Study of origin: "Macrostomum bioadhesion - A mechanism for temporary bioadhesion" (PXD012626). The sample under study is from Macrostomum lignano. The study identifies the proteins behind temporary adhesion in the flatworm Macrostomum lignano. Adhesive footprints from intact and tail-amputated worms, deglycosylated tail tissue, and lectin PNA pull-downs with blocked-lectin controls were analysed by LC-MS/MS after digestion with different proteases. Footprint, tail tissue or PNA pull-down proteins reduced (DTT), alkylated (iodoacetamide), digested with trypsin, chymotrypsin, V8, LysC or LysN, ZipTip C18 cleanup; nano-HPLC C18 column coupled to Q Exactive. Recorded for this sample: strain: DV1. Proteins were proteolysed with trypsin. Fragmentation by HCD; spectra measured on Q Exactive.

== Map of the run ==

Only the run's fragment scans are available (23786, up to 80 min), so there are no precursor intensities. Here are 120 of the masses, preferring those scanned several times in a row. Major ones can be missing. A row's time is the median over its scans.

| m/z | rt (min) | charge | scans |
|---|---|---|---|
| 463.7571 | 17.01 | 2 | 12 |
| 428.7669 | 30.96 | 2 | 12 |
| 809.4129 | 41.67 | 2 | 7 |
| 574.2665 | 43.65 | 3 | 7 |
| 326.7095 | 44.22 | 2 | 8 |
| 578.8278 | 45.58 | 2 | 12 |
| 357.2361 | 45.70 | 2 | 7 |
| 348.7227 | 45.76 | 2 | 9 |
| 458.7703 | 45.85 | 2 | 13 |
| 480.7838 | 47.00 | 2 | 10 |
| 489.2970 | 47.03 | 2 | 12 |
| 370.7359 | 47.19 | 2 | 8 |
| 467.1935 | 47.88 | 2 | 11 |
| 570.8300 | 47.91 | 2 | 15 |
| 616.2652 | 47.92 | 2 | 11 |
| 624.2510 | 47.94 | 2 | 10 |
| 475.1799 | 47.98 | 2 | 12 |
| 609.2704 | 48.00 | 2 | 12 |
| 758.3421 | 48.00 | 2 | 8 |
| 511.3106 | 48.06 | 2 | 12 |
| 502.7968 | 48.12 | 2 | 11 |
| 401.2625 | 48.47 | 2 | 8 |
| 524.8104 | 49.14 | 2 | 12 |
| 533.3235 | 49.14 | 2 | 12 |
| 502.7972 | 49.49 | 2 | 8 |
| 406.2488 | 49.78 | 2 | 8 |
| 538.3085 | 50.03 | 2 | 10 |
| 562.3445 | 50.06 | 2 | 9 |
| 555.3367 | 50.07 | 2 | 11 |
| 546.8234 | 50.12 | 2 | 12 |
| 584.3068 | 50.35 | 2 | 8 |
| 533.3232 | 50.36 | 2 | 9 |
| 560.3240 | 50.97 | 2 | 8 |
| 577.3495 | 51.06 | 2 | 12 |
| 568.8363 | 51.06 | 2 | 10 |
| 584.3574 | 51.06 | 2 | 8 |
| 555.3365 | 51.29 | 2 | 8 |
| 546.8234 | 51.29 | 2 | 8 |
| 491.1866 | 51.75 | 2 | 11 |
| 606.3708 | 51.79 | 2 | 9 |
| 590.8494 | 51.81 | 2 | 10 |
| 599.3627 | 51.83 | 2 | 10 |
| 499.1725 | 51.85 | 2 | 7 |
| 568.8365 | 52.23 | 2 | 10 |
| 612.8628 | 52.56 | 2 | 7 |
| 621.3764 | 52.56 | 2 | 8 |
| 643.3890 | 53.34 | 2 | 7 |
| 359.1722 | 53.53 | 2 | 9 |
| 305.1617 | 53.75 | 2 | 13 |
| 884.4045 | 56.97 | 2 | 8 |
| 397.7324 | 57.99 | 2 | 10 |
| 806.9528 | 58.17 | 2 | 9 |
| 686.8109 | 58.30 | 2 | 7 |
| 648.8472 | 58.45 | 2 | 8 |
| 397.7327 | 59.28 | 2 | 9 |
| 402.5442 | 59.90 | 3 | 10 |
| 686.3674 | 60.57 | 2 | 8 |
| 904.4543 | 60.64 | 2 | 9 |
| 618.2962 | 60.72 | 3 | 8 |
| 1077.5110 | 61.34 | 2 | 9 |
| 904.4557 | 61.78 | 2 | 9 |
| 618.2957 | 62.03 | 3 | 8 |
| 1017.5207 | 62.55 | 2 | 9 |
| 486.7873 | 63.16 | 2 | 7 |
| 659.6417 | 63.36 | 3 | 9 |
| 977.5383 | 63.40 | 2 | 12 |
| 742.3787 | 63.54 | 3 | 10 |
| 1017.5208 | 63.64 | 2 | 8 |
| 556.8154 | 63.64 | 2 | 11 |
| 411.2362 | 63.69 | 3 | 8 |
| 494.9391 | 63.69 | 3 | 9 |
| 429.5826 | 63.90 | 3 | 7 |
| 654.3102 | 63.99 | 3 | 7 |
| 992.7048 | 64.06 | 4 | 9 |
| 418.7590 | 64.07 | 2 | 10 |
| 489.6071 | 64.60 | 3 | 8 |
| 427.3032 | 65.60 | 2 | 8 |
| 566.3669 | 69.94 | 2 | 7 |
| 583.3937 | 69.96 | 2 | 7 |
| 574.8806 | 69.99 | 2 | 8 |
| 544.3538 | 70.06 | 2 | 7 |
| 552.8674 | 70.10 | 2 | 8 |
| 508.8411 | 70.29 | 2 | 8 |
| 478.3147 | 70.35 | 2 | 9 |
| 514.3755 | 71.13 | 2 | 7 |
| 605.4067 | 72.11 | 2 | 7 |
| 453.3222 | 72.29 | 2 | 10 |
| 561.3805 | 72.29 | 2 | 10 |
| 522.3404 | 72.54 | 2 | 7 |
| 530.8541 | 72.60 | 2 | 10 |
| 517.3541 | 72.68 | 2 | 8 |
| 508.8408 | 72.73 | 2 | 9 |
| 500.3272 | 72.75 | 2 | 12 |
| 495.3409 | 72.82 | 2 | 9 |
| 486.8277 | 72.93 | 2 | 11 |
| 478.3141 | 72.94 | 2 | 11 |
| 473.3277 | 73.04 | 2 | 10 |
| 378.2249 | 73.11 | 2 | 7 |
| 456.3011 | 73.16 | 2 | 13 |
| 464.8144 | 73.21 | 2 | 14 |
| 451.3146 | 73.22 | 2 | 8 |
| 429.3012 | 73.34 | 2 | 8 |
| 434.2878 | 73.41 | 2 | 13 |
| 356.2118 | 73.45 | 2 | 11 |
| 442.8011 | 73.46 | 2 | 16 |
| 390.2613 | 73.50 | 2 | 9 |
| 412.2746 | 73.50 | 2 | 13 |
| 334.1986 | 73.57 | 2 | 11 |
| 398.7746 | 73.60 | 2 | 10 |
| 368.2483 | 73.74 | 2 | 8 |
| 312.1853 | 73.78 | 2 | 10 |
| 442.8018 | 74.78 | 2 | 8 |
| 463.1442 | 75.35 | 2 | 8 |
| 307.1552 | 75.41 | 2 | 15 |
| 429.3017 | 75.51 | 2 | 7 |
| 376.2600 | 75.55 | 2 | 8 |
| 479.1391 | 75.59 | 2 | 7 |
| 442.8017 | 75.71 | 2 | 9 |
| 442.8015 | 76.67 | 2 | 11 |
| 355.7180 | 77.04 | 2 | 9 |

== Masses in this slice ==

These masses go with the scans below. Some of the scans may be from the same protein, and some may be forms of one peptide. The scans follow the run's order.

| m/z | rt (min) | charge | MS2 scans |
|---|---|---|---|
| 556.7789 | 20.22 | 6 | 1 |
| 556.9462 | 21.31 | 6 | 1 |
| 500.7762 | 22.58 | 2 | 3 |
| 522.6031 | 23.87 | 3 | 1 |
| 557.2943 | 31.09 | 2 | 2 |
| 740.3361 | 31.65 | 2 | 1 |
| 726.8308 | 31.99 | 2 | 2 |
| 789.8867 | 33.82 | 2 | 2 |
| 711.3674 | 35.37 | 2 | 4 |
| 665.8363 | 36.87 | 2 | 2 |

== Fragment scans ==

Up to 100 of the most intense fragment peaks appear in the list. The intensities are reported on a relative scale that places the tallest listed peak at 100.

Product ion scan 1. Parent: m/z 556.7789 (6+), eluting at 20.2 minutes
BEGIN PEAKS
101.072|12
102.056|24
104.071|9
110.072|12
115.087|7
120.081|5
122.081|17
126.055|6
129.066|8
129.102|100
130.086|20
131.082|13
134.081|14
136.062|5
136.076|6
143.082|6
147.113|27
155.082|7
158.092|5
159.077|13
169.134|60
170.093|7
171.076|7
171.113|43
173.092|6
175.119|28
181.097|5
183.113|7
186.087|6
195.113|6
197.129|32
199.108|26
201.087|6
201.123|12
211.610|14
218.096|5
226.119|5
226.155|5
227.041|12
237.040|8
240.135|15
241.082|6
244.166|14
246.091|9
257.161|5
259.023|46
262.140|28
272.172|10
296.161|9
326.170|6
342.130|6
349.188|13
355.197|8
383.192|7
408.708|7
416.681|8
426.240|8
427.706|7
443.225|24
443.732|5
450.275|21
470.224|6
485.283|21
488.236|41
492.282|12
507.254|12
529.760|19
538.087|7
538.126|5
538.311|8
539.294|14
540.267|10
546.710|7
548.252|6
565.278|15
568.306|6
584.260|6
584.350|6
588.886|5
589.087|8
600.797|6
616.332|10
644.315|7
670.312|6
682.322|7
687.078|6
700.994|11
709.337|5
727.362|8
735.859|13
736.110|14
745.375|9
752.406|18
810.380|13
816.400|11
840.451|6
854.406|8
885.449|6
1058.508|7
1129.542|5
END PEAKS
Call: VPPTPVEEEKKPGESGKEESAAGGQAEKPEDK picked at isotope +1 0.90
Annotated peaks: [(101.072, "immonium Q"), (102.056, "immonium E"), (129.102, "y1-H2O"), (130.086, "y1-NH3"), (147.113, "y1"), (169.134, "a2"), (186.087, "AGG internal"), (197.129, "b2"), (262.140, "y2"), (296.161, "PPT internal"), (326.170, "PVE internal"), (342.130, "PED internal"), (355.197, "EKP internal"), (408.708, "y7^2"), (470.224, "y4-H2O"), (488.236, "y4"), (492.282, "b5"), (529.760, "y10^2"), (565.278, "y11^2"), (584.260, "PVEEE internal"), (600.797, "y12^2"), (616.332, "y5"), (644.315, "y13^2"), (700.994, "y21^3"), (727.362, "y6-H2O"), (745.375, "y6"), (1058.508, "y10"), (1129.542, "y11")]

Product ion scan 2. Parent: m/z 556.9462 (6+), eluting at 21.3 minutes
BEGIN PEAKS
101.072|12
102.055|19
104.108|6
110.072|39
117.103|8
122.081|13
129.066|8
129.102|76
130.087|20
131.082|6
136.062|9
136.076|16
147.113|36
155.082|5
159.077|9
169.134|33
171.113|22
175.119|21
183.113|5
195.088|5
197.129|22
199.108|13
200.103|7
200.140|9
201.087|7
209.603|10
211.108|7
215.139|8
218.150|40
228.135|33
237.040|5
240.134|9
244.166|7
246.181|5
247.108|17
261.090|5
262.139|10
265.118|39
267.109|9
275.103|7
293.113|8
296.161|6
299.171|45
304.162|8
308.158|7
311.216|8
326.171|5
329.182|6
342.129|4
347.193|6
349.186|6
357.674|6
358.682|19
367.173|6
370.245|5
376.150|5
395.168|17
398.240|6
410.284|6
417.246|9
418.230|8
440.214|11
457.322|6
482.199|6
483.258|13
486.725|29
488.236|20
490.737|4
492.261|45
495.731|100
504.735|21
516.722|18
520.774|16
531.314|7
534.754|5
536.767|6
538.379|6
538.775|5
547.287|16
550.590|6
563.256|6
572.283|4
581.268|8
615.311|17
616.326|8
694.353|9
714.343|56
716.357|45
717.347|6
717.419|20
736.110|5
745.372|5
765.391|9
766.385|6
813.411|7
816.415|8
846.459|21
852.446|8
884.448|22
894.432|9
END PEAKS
Call: VPPTPVEEEKKPGDSGKEESAAGAQAEKPEDK picked at isotope +2 0.90
Annotated peaks: [(101.072, "immonium Q"), (102.055, "immonium E"), (129.102, "y1-H2O"), (130.087, "y1-NH3"), (147.113, "y1"), (169.134, "a2"), (197.129, "b2"), (262.139, "y2"), (488.236, "y4"), (536.767, "y10^2"), (572.283, "y11^2"), (616.326, "y5"), (745.372, "y6"), (816.415, "y7")]

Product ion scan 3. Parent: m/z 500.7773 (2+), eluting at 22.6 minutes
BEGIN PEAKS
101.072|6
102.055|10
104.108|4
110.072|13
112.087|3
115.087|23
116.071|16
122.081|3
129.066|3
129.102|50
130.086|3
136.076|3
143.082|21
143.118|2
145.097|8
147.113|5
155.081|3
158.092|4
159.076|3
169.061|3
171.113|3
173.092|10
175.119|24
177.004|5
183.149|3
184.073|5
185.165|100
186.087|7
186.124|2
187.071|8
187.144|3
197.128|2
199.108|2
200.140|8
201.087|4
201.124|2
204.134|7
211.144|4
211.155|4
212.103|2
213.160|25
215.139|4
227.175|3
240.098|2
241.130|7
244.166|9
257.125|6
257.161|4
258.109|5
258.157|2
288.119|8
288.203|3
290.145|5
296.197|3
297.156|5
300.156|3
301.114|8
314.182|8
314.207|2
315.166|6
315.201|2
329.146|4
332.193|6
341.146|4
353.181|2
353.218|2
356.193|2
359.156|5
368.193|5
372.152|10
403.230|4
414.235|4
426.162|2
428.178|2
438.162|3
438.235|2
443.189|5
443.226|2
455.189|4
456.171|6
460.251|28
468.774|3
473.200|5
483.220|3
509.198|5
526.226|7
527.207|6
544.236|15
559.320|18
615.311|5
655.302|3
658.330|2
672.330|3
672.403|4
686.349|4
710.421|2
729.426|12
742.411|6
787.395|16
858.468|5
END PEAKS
Call: AAEGLVGAQGK 0.99
Annotated peaks: [(101.072, "immonium Q"), (102.055, "immonium E"), (115.087, "a2"), (129.102, "y1-H2O"), (130.086, "y1-NH3"), (143.082, "b2"), (147.113, "y1"), (186.124, "y2-H2O"), (204.134, "y2"), (314.182, "y3-H2O"), (315.166, "y3-NH3"), (329.146, "b4"), (332.193, "y3"), (403.230, "y4"), (443.226, "y5-NH3"), (460.251, "y5"), (559.320, "y6"), (672.403, "y7"), (729.426, "y8"), (858.468, "y9")]

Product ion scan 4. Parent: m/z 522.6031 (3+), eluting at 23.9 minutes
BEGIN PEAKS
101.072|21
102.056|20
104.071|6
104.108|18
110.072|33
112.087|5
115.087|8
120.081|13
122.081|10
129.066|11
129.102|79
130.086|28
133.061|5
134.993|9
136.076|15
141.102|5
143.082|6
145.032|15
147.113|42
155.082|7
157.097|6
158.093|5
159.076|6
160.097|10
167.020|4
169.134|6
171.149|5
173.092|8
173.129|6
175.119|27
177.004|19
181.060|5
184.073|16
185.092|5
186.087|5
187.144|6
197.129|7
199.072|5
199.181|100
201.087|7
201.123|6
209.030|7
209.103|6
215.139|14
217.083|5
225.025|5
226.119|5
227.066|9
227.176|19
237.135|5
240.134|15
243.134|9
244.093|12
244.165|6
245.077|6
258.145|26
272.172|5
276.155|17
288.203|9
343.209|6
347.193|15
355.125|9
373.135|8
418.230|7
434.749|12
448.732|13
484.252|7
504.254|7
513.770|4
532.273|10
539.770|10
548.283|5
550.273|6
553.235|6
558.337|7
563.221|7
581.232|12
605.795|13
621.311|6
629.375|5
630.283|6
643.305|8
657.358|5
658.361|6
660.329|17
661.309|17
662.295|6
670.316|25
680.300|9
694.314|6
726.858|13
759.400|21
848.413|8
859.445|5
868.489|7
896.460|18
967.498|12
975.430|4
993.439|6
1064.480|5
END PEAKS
Call: LLEDQAHVQNAAEK 0.99
Annotated peaks: [(101.072, "immonium Q"), (102.056, "immonium E"), (110.072, "immonium H"), (115.087, "AA-CO internal"), (129.102, "y1-H2O"), (130.086, "y1-NH3"), (143.082, "AA internal"), (147.113, "y1"), (158.093, "NA-CO internal"), (173.092, "AE-CO internal"), (186.087, "NA internal"), (199.181, "a2"), (201.087, "AE internal"), (209.103, "AH internal"), (215.139, "LE-CO internal"), (217.083, "ED-CO internal"), (227.066, "ED-H2O internal"), (227.176, "b2"), (237.135, "HV internal"), (243.134, "LE internal"), (244.093, "DQ internal"), (245.077, "ED internal"), (258.145, "y2-H2O"), (276.155, "y2"), (347.193, "y3"), (355.125, "EDQ-H2O internal"), (373.135, "EDQ internal"), (418.230, "y4"), (448.732, "y8^2"), (484.252, "y9^2"), (532.273, "y5"), (539.770, "y10-NH3^2"), (548.283, "y10^2"), (605.795, "y11^2"), (643.305, "y6-NH3"), (660.329, "y6"), (661.309, "y12-H2O^2"), (670.316, "y12^2"), (726.858, "y13^2"), (759.400, "y7"), (896.460, "y8"), (967.498, "y9")]

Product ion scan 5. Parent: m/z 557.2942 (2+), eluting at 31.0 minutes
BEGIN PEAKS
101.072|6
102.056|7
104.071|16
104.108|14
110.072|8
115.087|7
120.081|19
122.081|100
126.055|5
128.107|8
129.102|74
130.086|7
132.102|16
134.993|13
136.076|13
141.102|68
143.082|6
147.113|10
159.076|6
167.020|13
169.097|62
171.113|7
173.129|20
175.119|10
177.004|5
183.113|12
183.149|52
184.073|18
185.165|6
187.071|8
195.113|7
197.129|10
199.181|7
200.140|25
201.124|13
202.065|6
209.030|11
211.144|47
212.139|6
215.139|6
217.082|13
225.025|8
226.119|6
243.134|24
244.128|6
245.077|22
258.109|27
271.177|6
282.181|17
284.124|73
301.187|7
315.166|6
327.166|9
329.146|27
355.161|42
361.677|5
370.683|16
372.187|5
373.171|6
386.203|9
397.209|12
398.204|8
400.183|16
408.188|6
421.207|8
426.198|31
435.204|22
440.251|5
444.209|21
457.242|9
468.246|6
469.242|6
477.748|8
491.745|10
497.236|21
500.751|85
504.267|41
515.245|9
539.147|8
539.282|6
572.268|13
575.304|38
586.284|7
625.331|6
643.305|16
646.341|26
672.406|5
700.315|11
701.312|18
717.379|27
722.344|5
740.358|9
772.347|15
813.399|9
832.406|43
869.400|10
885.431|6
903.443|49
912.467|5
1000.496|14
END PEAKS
Call: LPADAAAKDEL 0.99
Annotated peaks: [(102.056, "immonium E"), (132.102, "y1"), (183.149, "a2"), (211.144, "b2"), (243.134, "y2-H2O"), (258.109, "ADA internal"), (271.177, "AAK internal"), (282.181, "b3"), (284.124, "PAD internal"), (315.166, "AKD internal"), (329.146, "ADAA internal"), (355.161, "PADA internal"), (373.171, "KDE internal"), (386.203, "AAKD internal"), (397.209, "b4"), (426.198, "PADAA internal"), (440.251, "a5"), (444.209, "AKDE internal"), (468.246, "b5"), (491.745, "b10^2"), (497.236, "PADAAA internal"), (500.751, "y10^2"), (504.267, "y4"), (539.282, "b6"), (575.304, "y5"), (646.341, "y6"), (717.379, "y7"), (832.406, "y8"), (885.431, "y9-H2O"), (903.443, "y9"), (1000.496, "y10")]

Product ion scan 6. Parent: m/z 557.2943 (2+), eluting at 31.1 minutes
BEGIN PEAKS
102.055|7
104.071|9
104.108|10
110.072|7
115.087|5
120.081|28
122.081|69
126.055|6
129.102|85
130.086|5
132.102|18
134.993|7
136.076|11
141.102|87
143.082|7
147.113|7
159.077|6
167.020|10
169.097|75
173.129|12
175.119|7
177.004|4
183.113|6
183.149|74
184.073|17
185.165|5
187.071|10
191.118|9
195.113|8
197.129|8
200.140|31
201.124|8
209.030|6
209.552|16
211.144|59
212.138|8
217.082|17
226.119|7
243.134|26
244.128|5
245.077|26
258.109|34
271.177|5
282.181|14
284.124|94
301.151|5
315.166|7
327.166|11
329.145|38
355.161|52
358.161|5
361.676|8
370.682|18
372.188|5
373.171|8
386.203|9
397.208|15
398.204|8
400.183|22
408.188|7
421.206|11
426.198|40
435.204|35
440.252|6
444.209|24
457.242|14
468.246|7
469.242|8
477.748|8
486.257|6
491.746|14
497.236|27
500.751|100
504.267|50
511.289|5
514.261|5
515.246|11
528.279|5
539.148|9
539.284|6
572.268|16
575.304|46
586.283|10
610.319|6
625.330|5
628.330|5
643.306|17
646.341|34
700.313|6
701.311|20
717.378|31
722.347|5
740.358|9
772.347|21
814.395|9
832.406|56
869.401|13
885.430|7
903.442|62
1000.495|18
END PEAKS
Same precursor as scan 5 and at about the same time. The peaks in common include that scan's y4, y5, y6, y7, y8, y9, y10 and y10^2.
Call: LPADAAAKDEL 0.99
Annotated peaks: [(102.055, "immonium E"), (132.102, "y1"), (183.149, "a2"), (211.144, "b2"), (243.134, "y2-H2O"), (258.109, "ADA internal"), (271.177, "AAK internal"), (282.181, "b3"), (284.124, "PAD internal"), (315.166, "AKD internal"), (329.145, "ADAA internal"), (355.161, "PADA internal"), (358.161, "y3-H2O"), (373.171, "KDE internal"), (386.203, "AAKD internal"), (397.208, "b4"), (408.188, "y8-NH3^2"), (426.198, "PADAA internal"), (440.252, "a5"), (444.209, "AKDE internal"), (468.246, "b5"), (486.257, "y4-H2O"), (491.746, "b10^2"), (497.236, "PADAAA internal"), (500.751, "y10^2"), (504.267, "y4"), (511.289, "a6"), (539.284, "b6"), (575.304, "y5"), (610.319, "b7"), (628.330, "y6-H2O"), (646.341, "y6"), (717.378, "y7"), (814.395, "y8-H2O"), (832.406, "y8"), (885.430, "y9-H2O"), (903.442, "y9"), (1000.495, "y10")]

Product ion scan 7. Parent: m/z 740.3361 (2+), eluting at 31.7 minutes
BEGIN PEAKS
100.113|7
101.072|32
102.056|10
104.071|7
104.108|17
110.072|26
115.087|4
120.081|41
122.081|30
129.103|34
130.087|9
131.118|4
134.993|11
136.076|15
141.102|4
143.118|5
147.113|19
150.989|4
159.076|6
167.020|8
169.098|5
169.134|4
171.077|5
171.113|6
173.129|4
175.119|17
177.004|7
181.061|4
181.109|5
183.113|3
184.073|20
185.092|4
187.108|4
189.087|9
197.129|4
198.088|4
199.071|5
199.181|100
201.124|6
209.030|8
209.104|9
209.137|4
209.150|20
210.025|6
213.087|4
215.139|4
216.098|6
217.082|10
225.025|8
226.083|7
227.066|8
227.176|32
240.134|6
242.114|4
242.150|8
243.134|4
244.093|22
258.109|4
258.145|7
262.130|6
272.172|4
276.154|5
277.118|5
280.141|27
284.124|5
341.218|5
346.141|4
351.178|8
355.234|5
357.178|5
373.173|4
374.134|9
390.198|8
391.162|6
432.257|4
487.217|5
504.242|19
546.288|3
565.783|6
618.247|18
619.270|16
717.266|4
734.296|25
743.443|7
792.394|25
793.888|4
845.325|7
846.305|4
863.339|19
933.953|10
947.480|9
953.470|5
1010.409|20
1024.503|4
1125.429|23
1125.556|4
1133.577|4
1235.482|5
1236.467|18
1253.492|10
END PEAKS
Call: LIQDFEDDNNEK 0.99
Annotated peaks: [(101.072, "immonium Q"), (102.056, "immonium E"), (120.081, "immonium F"), (129.103, "y1-H2O"), (130.087, "y1-NH3"), (147.113, "y1"), (199.181, "a2"), (227.176, "b2"), (258.145, "y2-H2O"), (276.154, "y2"), (355.234, "b3"), (357.178, "IQD internal"), (373.173, "y3-NH3"), (390.198, "y3"), (391.162, "QDF internal"), (487.217, "y4-NH3"), (504.242, "y4"), (618.247, "y10-H2O^2"), (619.270, "y5"), (717.266, "y6-NH3"), (734.296, "y6"), (845.325, "y7-H2O"), (846.305, "y7-NH3"), (863.339, "y7"), (1010.409, "y8"), (1125.429, "y9"), (1235.482, "y10-H2O"), (1236.467, "y10-NH3"), (1253.492, "y10")]

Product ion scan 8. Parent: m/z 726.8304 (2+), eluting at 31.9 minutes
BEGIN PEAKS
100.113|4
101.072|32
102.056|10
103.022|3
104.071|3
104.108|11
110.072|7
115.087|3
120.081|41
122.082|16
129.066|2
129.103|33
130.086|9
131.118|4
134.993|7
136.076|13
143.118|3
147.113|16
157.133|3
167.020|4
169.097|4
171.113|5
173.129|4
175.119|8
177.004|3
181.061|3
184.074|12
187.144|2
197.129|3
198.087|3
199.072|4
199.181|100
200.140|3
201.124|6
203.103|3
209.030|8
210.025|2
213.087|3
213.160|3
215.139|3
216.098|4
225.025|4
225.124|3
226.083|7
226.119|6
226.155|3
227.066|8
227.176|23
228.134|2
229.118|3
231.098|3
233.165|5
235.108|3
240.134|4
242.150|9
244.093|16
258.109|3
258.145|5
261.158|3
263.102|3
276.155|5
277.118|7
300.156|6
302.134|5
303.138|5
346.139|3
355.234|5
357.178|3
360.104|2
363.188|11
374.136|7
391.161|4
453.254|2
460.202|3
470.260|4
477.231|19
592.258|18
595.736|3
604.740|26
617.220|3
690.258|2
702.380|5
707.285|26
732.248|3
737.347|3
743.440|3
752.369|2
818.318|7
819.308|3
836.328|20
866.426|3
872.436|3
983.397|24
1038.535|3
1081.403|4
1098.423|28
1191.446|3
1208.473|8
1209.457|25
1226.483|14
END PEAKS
Call: LIQDFEDDNSEK 0.99
Annotated peaks: [(101.072, "immonium Q"), (102.056, "immonium E"), (120.081, "immonium F"), (129.103, "y1-H2O"), (130.086, "y1-NH3"), (147.113, "y1"), (199.181, "a2"), (216.098, "QD-CO internal"), (227.176, "b2"), (235.108, "DF-CO internal"), (242.150, "IQ internal"), (244.093, "QD internal"), (258.145, "y2-H2O"), (263.102, "DF internal"), (276.155, "y2"), (277.118, "FE internal"), (355.234, "b3"), (357.178, "IQD internal"), (360.104, "EDD internal"), (363.188, "y3"), (391.161, "QDF internal"), (460.202, "y4-NH3"), (470.260, "b4"), (477.231, "y4"), (592.258, "y5"), (604.740, "y10-H2O^2"), (690.258, "y6-NH3"), (707.285, "y6"), (818.318, "y7-H2O"), (819.308, "y7-NH3"), (836.328, "y7"), (983.397, "y8"), (1081.403, "y9-NH3"), (1098.423, "y9"), (1208.473, "y10-H2O"), (1209.457, "y10-NH3"), (1226.483, "y10")]

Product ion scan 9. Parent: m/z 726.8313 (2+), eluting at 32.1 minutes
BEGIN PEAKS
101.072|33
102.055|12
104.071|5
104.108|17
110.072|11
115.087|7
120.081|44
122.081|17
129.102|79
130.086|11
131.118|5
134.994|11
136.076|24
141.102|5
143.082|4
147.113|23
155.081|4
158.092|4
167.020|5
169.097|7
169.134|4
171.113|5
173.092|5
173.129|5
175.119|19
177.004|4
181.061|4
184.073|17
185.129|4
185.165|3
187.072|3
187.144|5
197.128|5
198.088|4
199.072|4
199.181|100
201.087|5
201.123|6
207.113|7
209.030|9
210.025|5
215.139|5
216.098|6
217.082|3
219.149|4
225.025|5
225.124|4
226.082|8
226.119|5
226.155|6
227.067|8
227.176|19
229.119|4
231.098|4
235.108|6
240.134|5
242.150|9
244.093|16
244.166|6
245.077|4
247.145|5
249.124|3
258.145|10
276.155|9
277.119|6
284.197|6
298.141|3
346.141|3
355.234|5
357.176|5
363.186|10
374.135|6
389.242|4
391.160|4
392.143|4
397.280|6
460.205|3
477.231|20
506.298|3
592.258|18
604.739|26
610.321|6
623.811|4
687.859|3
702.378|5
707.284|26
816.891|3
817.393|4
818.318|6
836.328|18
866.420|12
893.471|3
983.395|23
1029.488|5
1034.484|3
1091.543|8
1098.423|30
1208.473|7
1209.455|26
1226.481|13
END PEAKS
Same precursor as scan 8 and at about the same time. Recurring here: that scan's y3, y4, y5, y6, y7, y8, y9 and y10.
Call: LIQDFEDDNSEK 0.99
Annotated peaks: [(101.072, "immonium Q"), (102.055, "immonium E"), (120.081, "immonium F"), (129.102, "y1-H2O"), (130.086, "y1-NH3"), (147.113, "y1"), (199.072, "SE-H2O internal"), (199.181, "a2"), (216.098, "QD-CO internal"), (217.082, "SE internal"), (227.067, "ED-H2O internal"), (227.176, "b2"), (242.150, "IQ internal"), (244.093, "QD internal"), (245.077, "ED internal"), (249.124, "FE-CO internal"), (258.145, "y2-H2O"), (276.155, "y2"), (277.119, "FE internal"), (355.234, "b3"), (357.176, "IQD internal"), (363.186, "y3"), (374.135, "DFE-H2O internal"), (391.160, "QDF internal"), (392.143, "DFE internal"), (460.205, "y4-NH3"), (477.231, "y4"), (592.258, "y5"), (604.739, "y10-H2O^2"), (707.284, "y6"), (818.318, "y7-H2O"), (836.328, "y7"), (983.395, "y8"), (1098.423, "y9"), (1208.473, "y10-H2O"), (1209.455, "y10-NH3"), (1226.481, "y10")]

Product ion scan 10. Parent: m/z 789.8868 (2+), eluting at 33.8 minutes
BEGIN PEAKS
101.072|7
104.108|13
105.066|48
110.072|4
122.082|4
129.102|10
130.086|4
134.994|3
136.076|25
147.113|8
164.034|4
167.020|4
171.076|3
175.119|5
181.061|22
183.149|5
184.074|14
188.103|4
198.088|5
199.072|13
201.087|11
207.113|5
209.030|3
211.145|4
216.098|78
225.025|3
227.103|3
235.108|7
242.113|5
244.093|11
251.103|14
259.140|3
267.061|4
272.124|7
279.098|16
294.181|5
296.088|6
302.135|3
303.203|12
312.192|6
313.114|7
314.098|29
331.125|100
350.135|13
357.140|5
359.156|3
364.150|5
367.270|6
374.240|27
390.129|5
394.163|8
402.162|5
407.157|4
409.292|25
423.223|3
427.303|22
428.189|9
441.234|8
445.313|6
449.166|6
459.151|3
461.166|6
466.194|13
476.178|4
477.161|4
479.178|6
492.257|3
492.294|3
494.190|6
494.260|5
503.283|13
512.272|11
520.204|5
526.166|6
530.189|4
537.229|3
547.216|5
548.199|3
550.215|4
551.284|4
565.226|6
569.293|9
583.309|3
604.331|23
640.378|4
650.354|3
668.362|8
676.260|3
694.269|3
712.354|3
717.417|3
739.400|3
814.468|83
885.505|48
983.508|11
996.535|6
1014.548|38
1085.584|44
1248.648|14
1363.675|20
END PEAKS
Call: SQDYAEAPITEAGVK 0.99
Annotated peaks: [(101.072, "immonium Q"), (129.102, "y1-H2O"), (130.086, "y1-NH3"), (136.076, "immonium Y"), (147.113, "y1"), (183.149, "PI-CO internal"), (188.103, "a2"), (198.088, "b2-H2O"), (199.072, "b2-NH3"), (201.087, "AE internal"), (207.113, "YA-CO internal"), (211.145, "PI internal"), (216.098, "b2"), (235.108, "YA internal"), (244.093, "QD internal"), (251.103, "DY-CO internal"), (272.124, "AEA internal"), (279.098, "DY internal"), (294.181, "PIT-H2O internal"), (302.135, "TEA internal"), (303.203, "y3"), (312.192, "PIT internal"), (313.114, "b3-H2O"), (314.098, "b3-NH3"), (331.125, "b3"), (350.135, "DYA internal"), (359.156, "TEAG internal"), (364.150, "YAE internal"), (374.240, "y4"), (407.157, "QDY internal"), (441.234, "PITE internal"), (466.194, "a4"), (476.178, "b4-H2O"), (477.161, "b4-NH3"), (479.178, "DYAE internal"), (494.190, "b4"), (503.283, "y5"), (512.272, "PITEA internal"), (537.229, "a5"), (547.216, "b5-H2O"), (548.199, "b5-NH3"), (565.226, "b5"), (569.293, "PITEAG internal"), (604.331, "y6"), (676.260, "b6-H2O"), (694.269, "b6"), (717.417, "y7"), (814.468, "y8"), (885.505, "y9"), (996.535, "y10-H2O"), (1014.548, "y10"), (1085.584, "y11"), (1248.648, "y12"), (1363.675, "y13")]

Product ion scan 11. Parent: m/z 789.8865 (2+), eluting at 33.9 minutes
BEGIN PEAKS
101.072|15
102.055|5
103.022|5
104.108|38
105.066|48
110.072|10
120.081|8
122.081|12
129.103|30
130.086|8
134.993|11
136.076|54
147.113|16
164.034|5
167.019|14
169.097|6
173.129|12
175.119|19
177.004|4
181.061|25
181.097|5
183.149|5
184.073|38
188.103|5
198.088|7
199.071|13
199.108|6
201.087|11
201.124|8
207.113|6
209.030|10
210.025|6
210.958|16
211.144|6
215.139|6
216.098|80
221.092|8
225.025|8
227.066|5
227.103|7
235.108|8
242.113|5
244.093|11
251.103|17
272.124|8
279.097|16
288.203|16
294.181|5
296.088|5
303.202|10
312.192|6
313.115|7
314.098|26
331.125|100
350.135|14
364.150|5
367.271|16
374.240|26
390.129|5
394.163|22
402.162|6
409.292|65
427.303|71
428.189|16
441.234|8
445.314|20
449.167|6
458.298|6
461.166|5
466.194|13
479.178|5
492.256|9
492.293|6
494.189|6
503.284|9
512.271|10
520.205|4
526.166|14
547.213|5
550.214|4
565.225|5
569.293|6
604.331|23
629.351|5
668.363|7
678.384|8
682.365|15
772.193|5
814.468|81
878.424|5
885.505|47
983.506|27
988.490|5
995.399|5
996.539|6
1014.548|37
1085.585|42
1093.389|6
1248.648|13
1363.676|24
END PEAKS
The same precursor as scan 10 and at about the same time. Shared peaks include that scan's y5, y6, y8, y9, y10, y11, y12 and y13.
Call: SQDYAEAPITEAGVK 0.99
Annotated peaks: [(101.072, "immonium Q"), (102.055, "immonium E"), (129.103, "y1-H2O"), (130.086, "y1-NH3"), (136.076, "immonium Y"), (147.113, "y1"), (169.097, "AP internal"), (183.149, "PI-CO internal"), (188.103, "a2"), (198.088, "b2-H2O"), (199.071, "b2-NH3"), (201.087, "AE internal"), (207.113, "YA-CO internal"), (211.144, "PI internal"), (215.139, "IT internal"), (216.098, "b2"), (235.108, "YA internal"), (244.093, "QD internal"), (251.103, "DY-CO internal"), (272.124, "AEA internal"), (279.097, "DY internal"), (294.181, "PIT-H2O internal"), (303.202, "y3"), (312.192, "PIT internal"), (313.115, "b3-H2O"), (314.098, "b3-NH3"), (331.125, "b3"), (350.135, "DYA internal"), (364.150, "YAE internal"), (374.240, "y4"), (441.234, "PITE internal"), (466.194, "a4"), (479.178, "DYAE internal"), (494.189, "b4"), (503.284, "y5"), (512.271, "PITEA internal"), (547.213, "b5-H2O"), (565.225, "b5"), (569.293, "PITEAG internal"), (604.331, "y6"), (814.468, "y8"), (885.505, "y9"), (996.539, "y10-H2O"), (1014.548, "y10"), (1085.585, "y11"), (1248.648, "y12"), (1363.676, "y13")]

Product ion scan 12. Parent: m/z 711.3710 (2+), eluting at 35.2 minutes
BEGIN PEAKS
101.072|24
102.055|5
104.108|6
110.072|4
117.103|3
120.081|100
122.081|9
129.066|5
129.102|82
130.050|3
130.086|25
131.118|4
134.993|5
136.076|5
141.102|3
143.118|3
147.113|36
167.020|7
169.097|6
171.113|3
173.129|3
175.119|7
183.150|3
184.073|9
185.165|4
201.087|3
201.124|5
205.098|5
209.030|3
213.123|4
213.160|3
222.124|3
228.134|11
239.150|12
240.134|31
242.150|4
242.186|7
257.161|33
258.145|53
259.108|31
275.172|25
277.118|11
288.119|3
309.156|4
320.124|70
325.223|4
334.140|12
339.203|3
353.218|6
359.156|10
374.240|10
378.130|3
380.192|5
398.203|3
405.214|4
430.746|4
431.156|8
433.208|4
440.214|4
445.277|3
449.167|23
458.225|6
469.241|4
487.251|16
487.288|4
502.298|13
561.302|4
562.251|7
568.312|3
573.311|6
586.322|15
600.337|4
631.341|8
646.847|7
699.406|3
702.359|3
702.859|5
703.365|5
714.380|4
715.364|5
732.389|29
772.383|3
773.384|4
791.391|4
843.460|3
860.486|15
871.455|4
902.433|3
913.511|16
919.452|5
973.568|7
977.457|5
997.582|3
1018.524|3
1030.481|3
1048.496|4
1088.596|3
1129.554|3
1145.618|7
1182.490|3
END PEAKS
Call: (+42.01)-SFGDLKTEGAVQK 0.99
Annotated peaks: [(101.072, "immonium Q"), (102.055, "a1"), (120.081, "immonium F"), (129.066, "GA internal"), (129.102, "y1-H2O"), (130.050, "b1"), (130.086, "y1-NH3"), (143.118, "AV-CO internal"), (147.113, "y1"), (171.113, "AV internal"), (205.098, "FG internal"), (228.134, "VQ internal"), (242.186, "LK internal"), (257.161, "y2-H2O"), (258.145, "y2-NH3"), (259.108, "b2-H2O"), (275.172, "y2"), (277.118, "b2"), (288.119, "TEG internal"), (320.124, "FGD internal"), (334.140, "b3"), (359.156, "TEGA internal"), (374.240, "y3"), (430.746, "y8^2"), (431.156, "b4-H2O"), (433.208, "FGDL internal"), (445.277, "y4"), (449.167, "b4"), (487.288, "y9^2"), (502.298, "y5"), (562.251, "b5"), (573.311, "y11^2"), (631.341, "y6"), (646.847, "y12^2"), (702.359, "precursor-H2O^2"), (702.859, "precursor-NH3^2"), (703.365, "precursor-NH3^2 13C"), (714.380, "y7-H2O"), (715.364, "y7-NH3"), (732.389, "y7"), (773.384, "b7-H2O"), (791.391, "b7"), (843.460, "y8-NH3"), (860.486, "y8"), (902.433, "b8-H2O"), (973.568, "y9"), (977.457, "b9"), (1030.481, "b10-H2O"), (1048.496, "b10"), (1088.596, "y10"), (1129.554, "b11-H2O"), (1145.618, "y11")]

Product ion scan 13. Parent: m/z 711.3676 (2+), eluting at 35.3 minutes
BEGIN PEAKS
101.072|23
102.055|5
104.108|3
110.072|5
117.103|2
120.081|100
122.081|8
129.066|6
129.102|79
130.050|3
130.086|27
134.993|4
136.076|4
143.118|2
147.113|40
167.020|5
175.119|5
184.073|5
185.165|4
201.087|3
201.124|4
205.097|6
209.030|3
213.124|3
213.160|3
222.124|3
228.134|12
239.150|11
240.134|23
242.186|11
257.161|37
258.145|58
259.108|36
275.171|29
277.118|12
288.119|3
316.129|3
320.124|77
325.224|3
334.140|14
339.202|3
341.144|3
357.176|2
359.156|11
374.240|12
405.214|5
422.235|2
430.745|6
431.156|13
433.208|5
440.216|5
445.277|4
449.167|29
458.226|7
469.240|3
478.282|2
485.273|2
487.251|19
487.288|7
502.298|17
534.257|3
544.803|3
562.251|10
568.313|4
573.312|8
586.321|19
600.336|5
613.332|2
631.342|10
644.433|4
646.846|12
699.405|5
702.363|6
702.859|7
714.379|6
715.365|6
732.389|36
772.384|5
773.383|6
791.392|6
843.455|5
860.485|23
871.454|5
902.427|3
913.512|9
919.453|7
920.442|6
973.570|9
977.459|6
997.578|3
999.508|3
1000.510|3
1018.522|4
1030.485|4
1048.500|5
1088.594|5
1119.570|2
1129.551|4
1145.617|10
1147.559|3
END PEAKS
Same precursor as scan 12 and at about the same time. The peaks in common include that scan's y8, y8^2, y9, y9^2, y10, y11, y11^2 and y12^2.
Call: (+42.01)-SFGDLKTEGAVQK 0.99
Annotated peaks: [(101.072, "immonium Q"), (102.055, "a1"), (120.081, "immonium F"), (129.066, "GA internal"), (129.102, "y1-H2O"), (130.050, "b1"), (130.086, "y1-NH3"), (147.113, "y1"), (205.097, "FG internal"), (228.134, "VQ internal"), (242.186, "LK internal"), (257.161, "y2-H2O"), (258.145, "y2-NH3"), (259.108, "b2-H2O"), (275.171, "y2"), (277.118, "b2"), (288.119, "TEG internal"), (316.129, "b3-H2O"), (320.124, "FGD internal"), (334.140, "b3"), (357.176, "EGAV internal"), (359.156, "TEGA internal"), (374.240, "y3"), (422.235, "y8-NH3^2"), (430.745, "y8^2"), (431.156, "b4-H2O"), (433.208, "FGDL internal"), (445.277, "y4"), (449.167, "b4"), (478.282, "y9-H2O^2"), (485.273, "y5-NH3"), (487.288, "y9^2"), (502.298, "y5"), (534.257, "a5"), (544.803, "y10^2"), (562.251, "b5"), (573.312, "y11^2"), (613.332, "y6-H2O"), (631.342, "y6"), (646.846, "y12^2"), (702.363, "precursor-H2O^2"), (702.859, "precursor-NH3^2"), (714.379, "y7-H2O"), (715.365, "y7-NH3"), (732.389, "y7"), (773.383, "b7-H2O"), (791.392, "b7"), (843.455, "y8-NH3"), (860.485, "y8"), (902.427, "b8-H2O"), (920.442, "b8"), (973.570, "y9"), (977.459, "b9"), (1030.485, "b10-H2O"), (1048.500, "b10"), (1088.594, "y10"), (1119.570, "a11"), (1129.551, "b11-H2O"), (1145.617, "y11"), (1147.559, "b11")]

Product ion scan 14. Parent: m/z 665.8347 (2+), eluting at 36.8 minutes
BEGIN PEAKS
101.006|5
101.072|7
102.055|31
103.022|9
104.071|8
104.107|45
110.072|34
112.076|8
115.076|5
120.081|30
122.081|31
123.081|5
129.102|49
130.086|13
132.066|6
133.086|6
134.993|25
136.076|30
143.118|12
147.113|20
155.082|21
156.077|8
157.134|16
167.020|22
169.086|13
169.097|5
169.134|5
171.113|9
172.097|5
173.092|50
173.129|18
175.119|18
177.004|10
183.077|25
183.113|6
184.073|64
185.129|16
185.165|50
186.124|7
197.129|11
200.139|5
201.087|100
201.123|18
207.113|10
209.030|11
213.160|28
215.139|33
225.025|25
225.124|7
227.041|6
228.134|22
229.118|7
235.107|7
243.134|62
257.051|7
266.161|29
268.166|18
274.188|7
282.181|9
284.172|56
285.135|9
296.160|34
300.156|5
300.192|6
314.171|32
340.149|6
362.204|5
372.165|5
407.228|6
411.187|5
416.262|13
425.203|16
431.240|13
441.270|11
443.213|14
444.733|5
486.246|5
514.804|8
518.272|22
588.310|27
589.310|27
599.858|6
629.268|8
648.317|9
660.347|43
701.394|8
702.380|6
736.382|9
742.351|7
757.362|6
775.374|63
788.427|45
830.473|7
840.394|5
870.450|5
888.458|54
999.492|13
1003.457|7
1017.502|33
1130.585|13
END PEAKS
Call: EALELDAASFHK 0.99
Annotated peaks: [(102.055, "a1"), (110.072, "immonium H"), (120.081, "immonium F"), (129.102, "y1-H2O"), (130.086, "y1-NH3"), (147.113, "y1"), (157.134, "AL-CO internal"), (173.092, "a2"), (183.077, "b2-H2O"), (185.129, "AL internal"), (201.087, "b2"), (201.123, "LD-CO internal"), (207.113, "SF-CO internal"), (215.139, "LE-CO internal"), (225.124, "LE-H2O internal"), (229.118, "LD internal"), (235.107, "SF internal"), (243.134, "LE internal"), (266.161, "y2-H2O"), (284.172, "y2"), (285.135, "FH internal"), (296.160, "b3-H2O"), (300.156, "LDA internal"), (314.171, "b3"), (372.165, "SFH internal"), (425.203, "b4-H2O"), (431.240, "y3"), (443.213, "b4"), (444.733, "y8^2"), (518.272, "y4"), (589.310, "y5"), (660.347, "y6"), (757.362, "y7-H2O"), (775.374, "y7"), (870.450, "y8-H2O"), (888.458, "y8"), (999.492, "y9-H2O"), (1017.502, "y9"), (1130.585, "y10")]

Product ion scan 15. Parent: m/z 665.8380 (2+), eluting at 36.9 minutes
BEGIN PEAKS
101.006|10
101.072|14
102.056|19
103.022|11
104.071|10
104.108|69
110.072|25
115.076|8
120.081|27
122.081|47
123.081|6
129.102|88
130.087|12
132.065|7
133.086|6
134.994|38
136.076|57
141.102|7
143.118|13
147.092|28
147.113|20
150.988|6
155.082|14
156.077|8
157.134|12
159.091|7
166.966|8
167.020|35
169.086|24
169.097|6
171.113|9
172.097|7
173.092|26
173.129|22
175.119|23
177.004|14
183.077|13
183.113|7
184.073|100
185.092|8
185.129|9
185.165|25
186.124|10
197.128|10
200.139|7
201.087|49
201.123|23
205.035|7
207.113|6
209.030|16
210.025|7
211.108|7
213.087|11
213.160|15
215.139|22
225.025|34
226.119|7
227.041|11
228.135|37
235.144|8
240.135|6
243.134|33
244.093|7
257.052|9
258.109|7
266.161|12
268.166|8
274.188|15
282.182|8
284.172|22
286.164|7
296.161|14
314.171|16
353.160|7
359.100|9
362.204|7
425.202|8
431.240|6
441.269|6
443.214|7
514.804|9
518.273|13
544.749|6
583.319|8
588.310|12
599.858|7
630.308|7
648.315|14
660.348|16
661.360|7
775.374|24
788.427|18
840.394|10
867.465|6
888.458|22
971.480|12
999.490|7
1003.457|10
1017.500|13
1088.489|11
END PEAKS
Same precursor as scan 14 and at about the same time. Shared peaks include scan 14's y1, y2, y3, y4, y6, y7, y8 and y9.
Call: EALELDAASFHK 0.99
Annotated peaks: [(102.056, "a1"), (110.072, "immonium H"), (120.081, "immonium F"), (129.102, "y1-H2O"), (130.087, "y1-NH3"), (147.113, "y1"), (173.092, "a2"), (183.077, "b2-H2O"), (201.087, "b2"), (258.109, "DAA internal"), (266.161, "y2-H2O"), (284.172, "y2"), (296.161, "b3-H2O"), (314.171, "b3"), (425.202, "b4-H2O"), (431.240, "y3"), (443.214, "b4"), (518.273, "y4"), (660.348, "y6"), (775.374, "y7"), (888.458, "y8"), (999.490, "y9-H2O"), (1017.500, "y9")]

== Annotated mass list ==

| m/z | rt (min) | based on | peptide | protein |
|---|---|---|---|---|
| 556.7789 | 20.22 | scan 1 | VPPTPVEEEKKPGESGKEESAAGGQAEKPEDK picked at isotope +1 | - |
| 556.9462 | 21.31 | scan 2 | VPPTPVEEEKKPGDSGKEESAAGAQAEKPEDK picked at isotope +2 | Thioredoxin domain-containing protein (A0A1I8J861) |
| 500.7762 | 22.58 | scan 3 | AAEGLVGAQGK | Thioredoxin domain-containing protein (A0A1I8J861) |
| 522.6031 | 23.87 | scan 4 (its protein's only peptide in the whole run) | LLEDQAHVQNAAEK | Uncharacterized protein (A0A267EY94) (rests on one peptide) |
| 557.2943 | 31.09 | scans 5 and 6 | LPADAAAKDEL | Thioredoxin domain-containing protein (A0A1I8J861) |
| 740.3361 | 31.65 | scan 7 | LIQDFEDDNNEK | Thioredoxin domain-containing protein (A0A1I8J861) |
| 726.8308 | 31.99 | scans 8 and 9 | LIQDFEDDNSEK | a variant or close relative of Thioredoxin domain-containing protein (A0A1I8J861) |
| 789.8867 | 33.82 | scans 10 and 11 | SQDYAEAPITEAGVK | Thioredoxin domain-containing protein (A0A1I8J861) |
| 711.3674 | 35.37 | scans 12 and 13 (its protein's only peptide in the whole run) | (+42.01)-SFGDLKTEGAVQK | Elongation factor 1-beta (A0A1I8H1D8) (rests on one peptide) |
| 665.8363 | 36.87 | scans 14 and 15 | EALELDAASFHK | Thioredoxin domain-containing protein (A0A1I8J861) |

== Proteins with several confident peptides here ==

- Scans 2, 3, 5, 6, 7, 8, 9, 10, 11, 14 and 15: 7 peptides of Thioredoxin domain-containing protein (A0A1I8J861) or of its close relatives.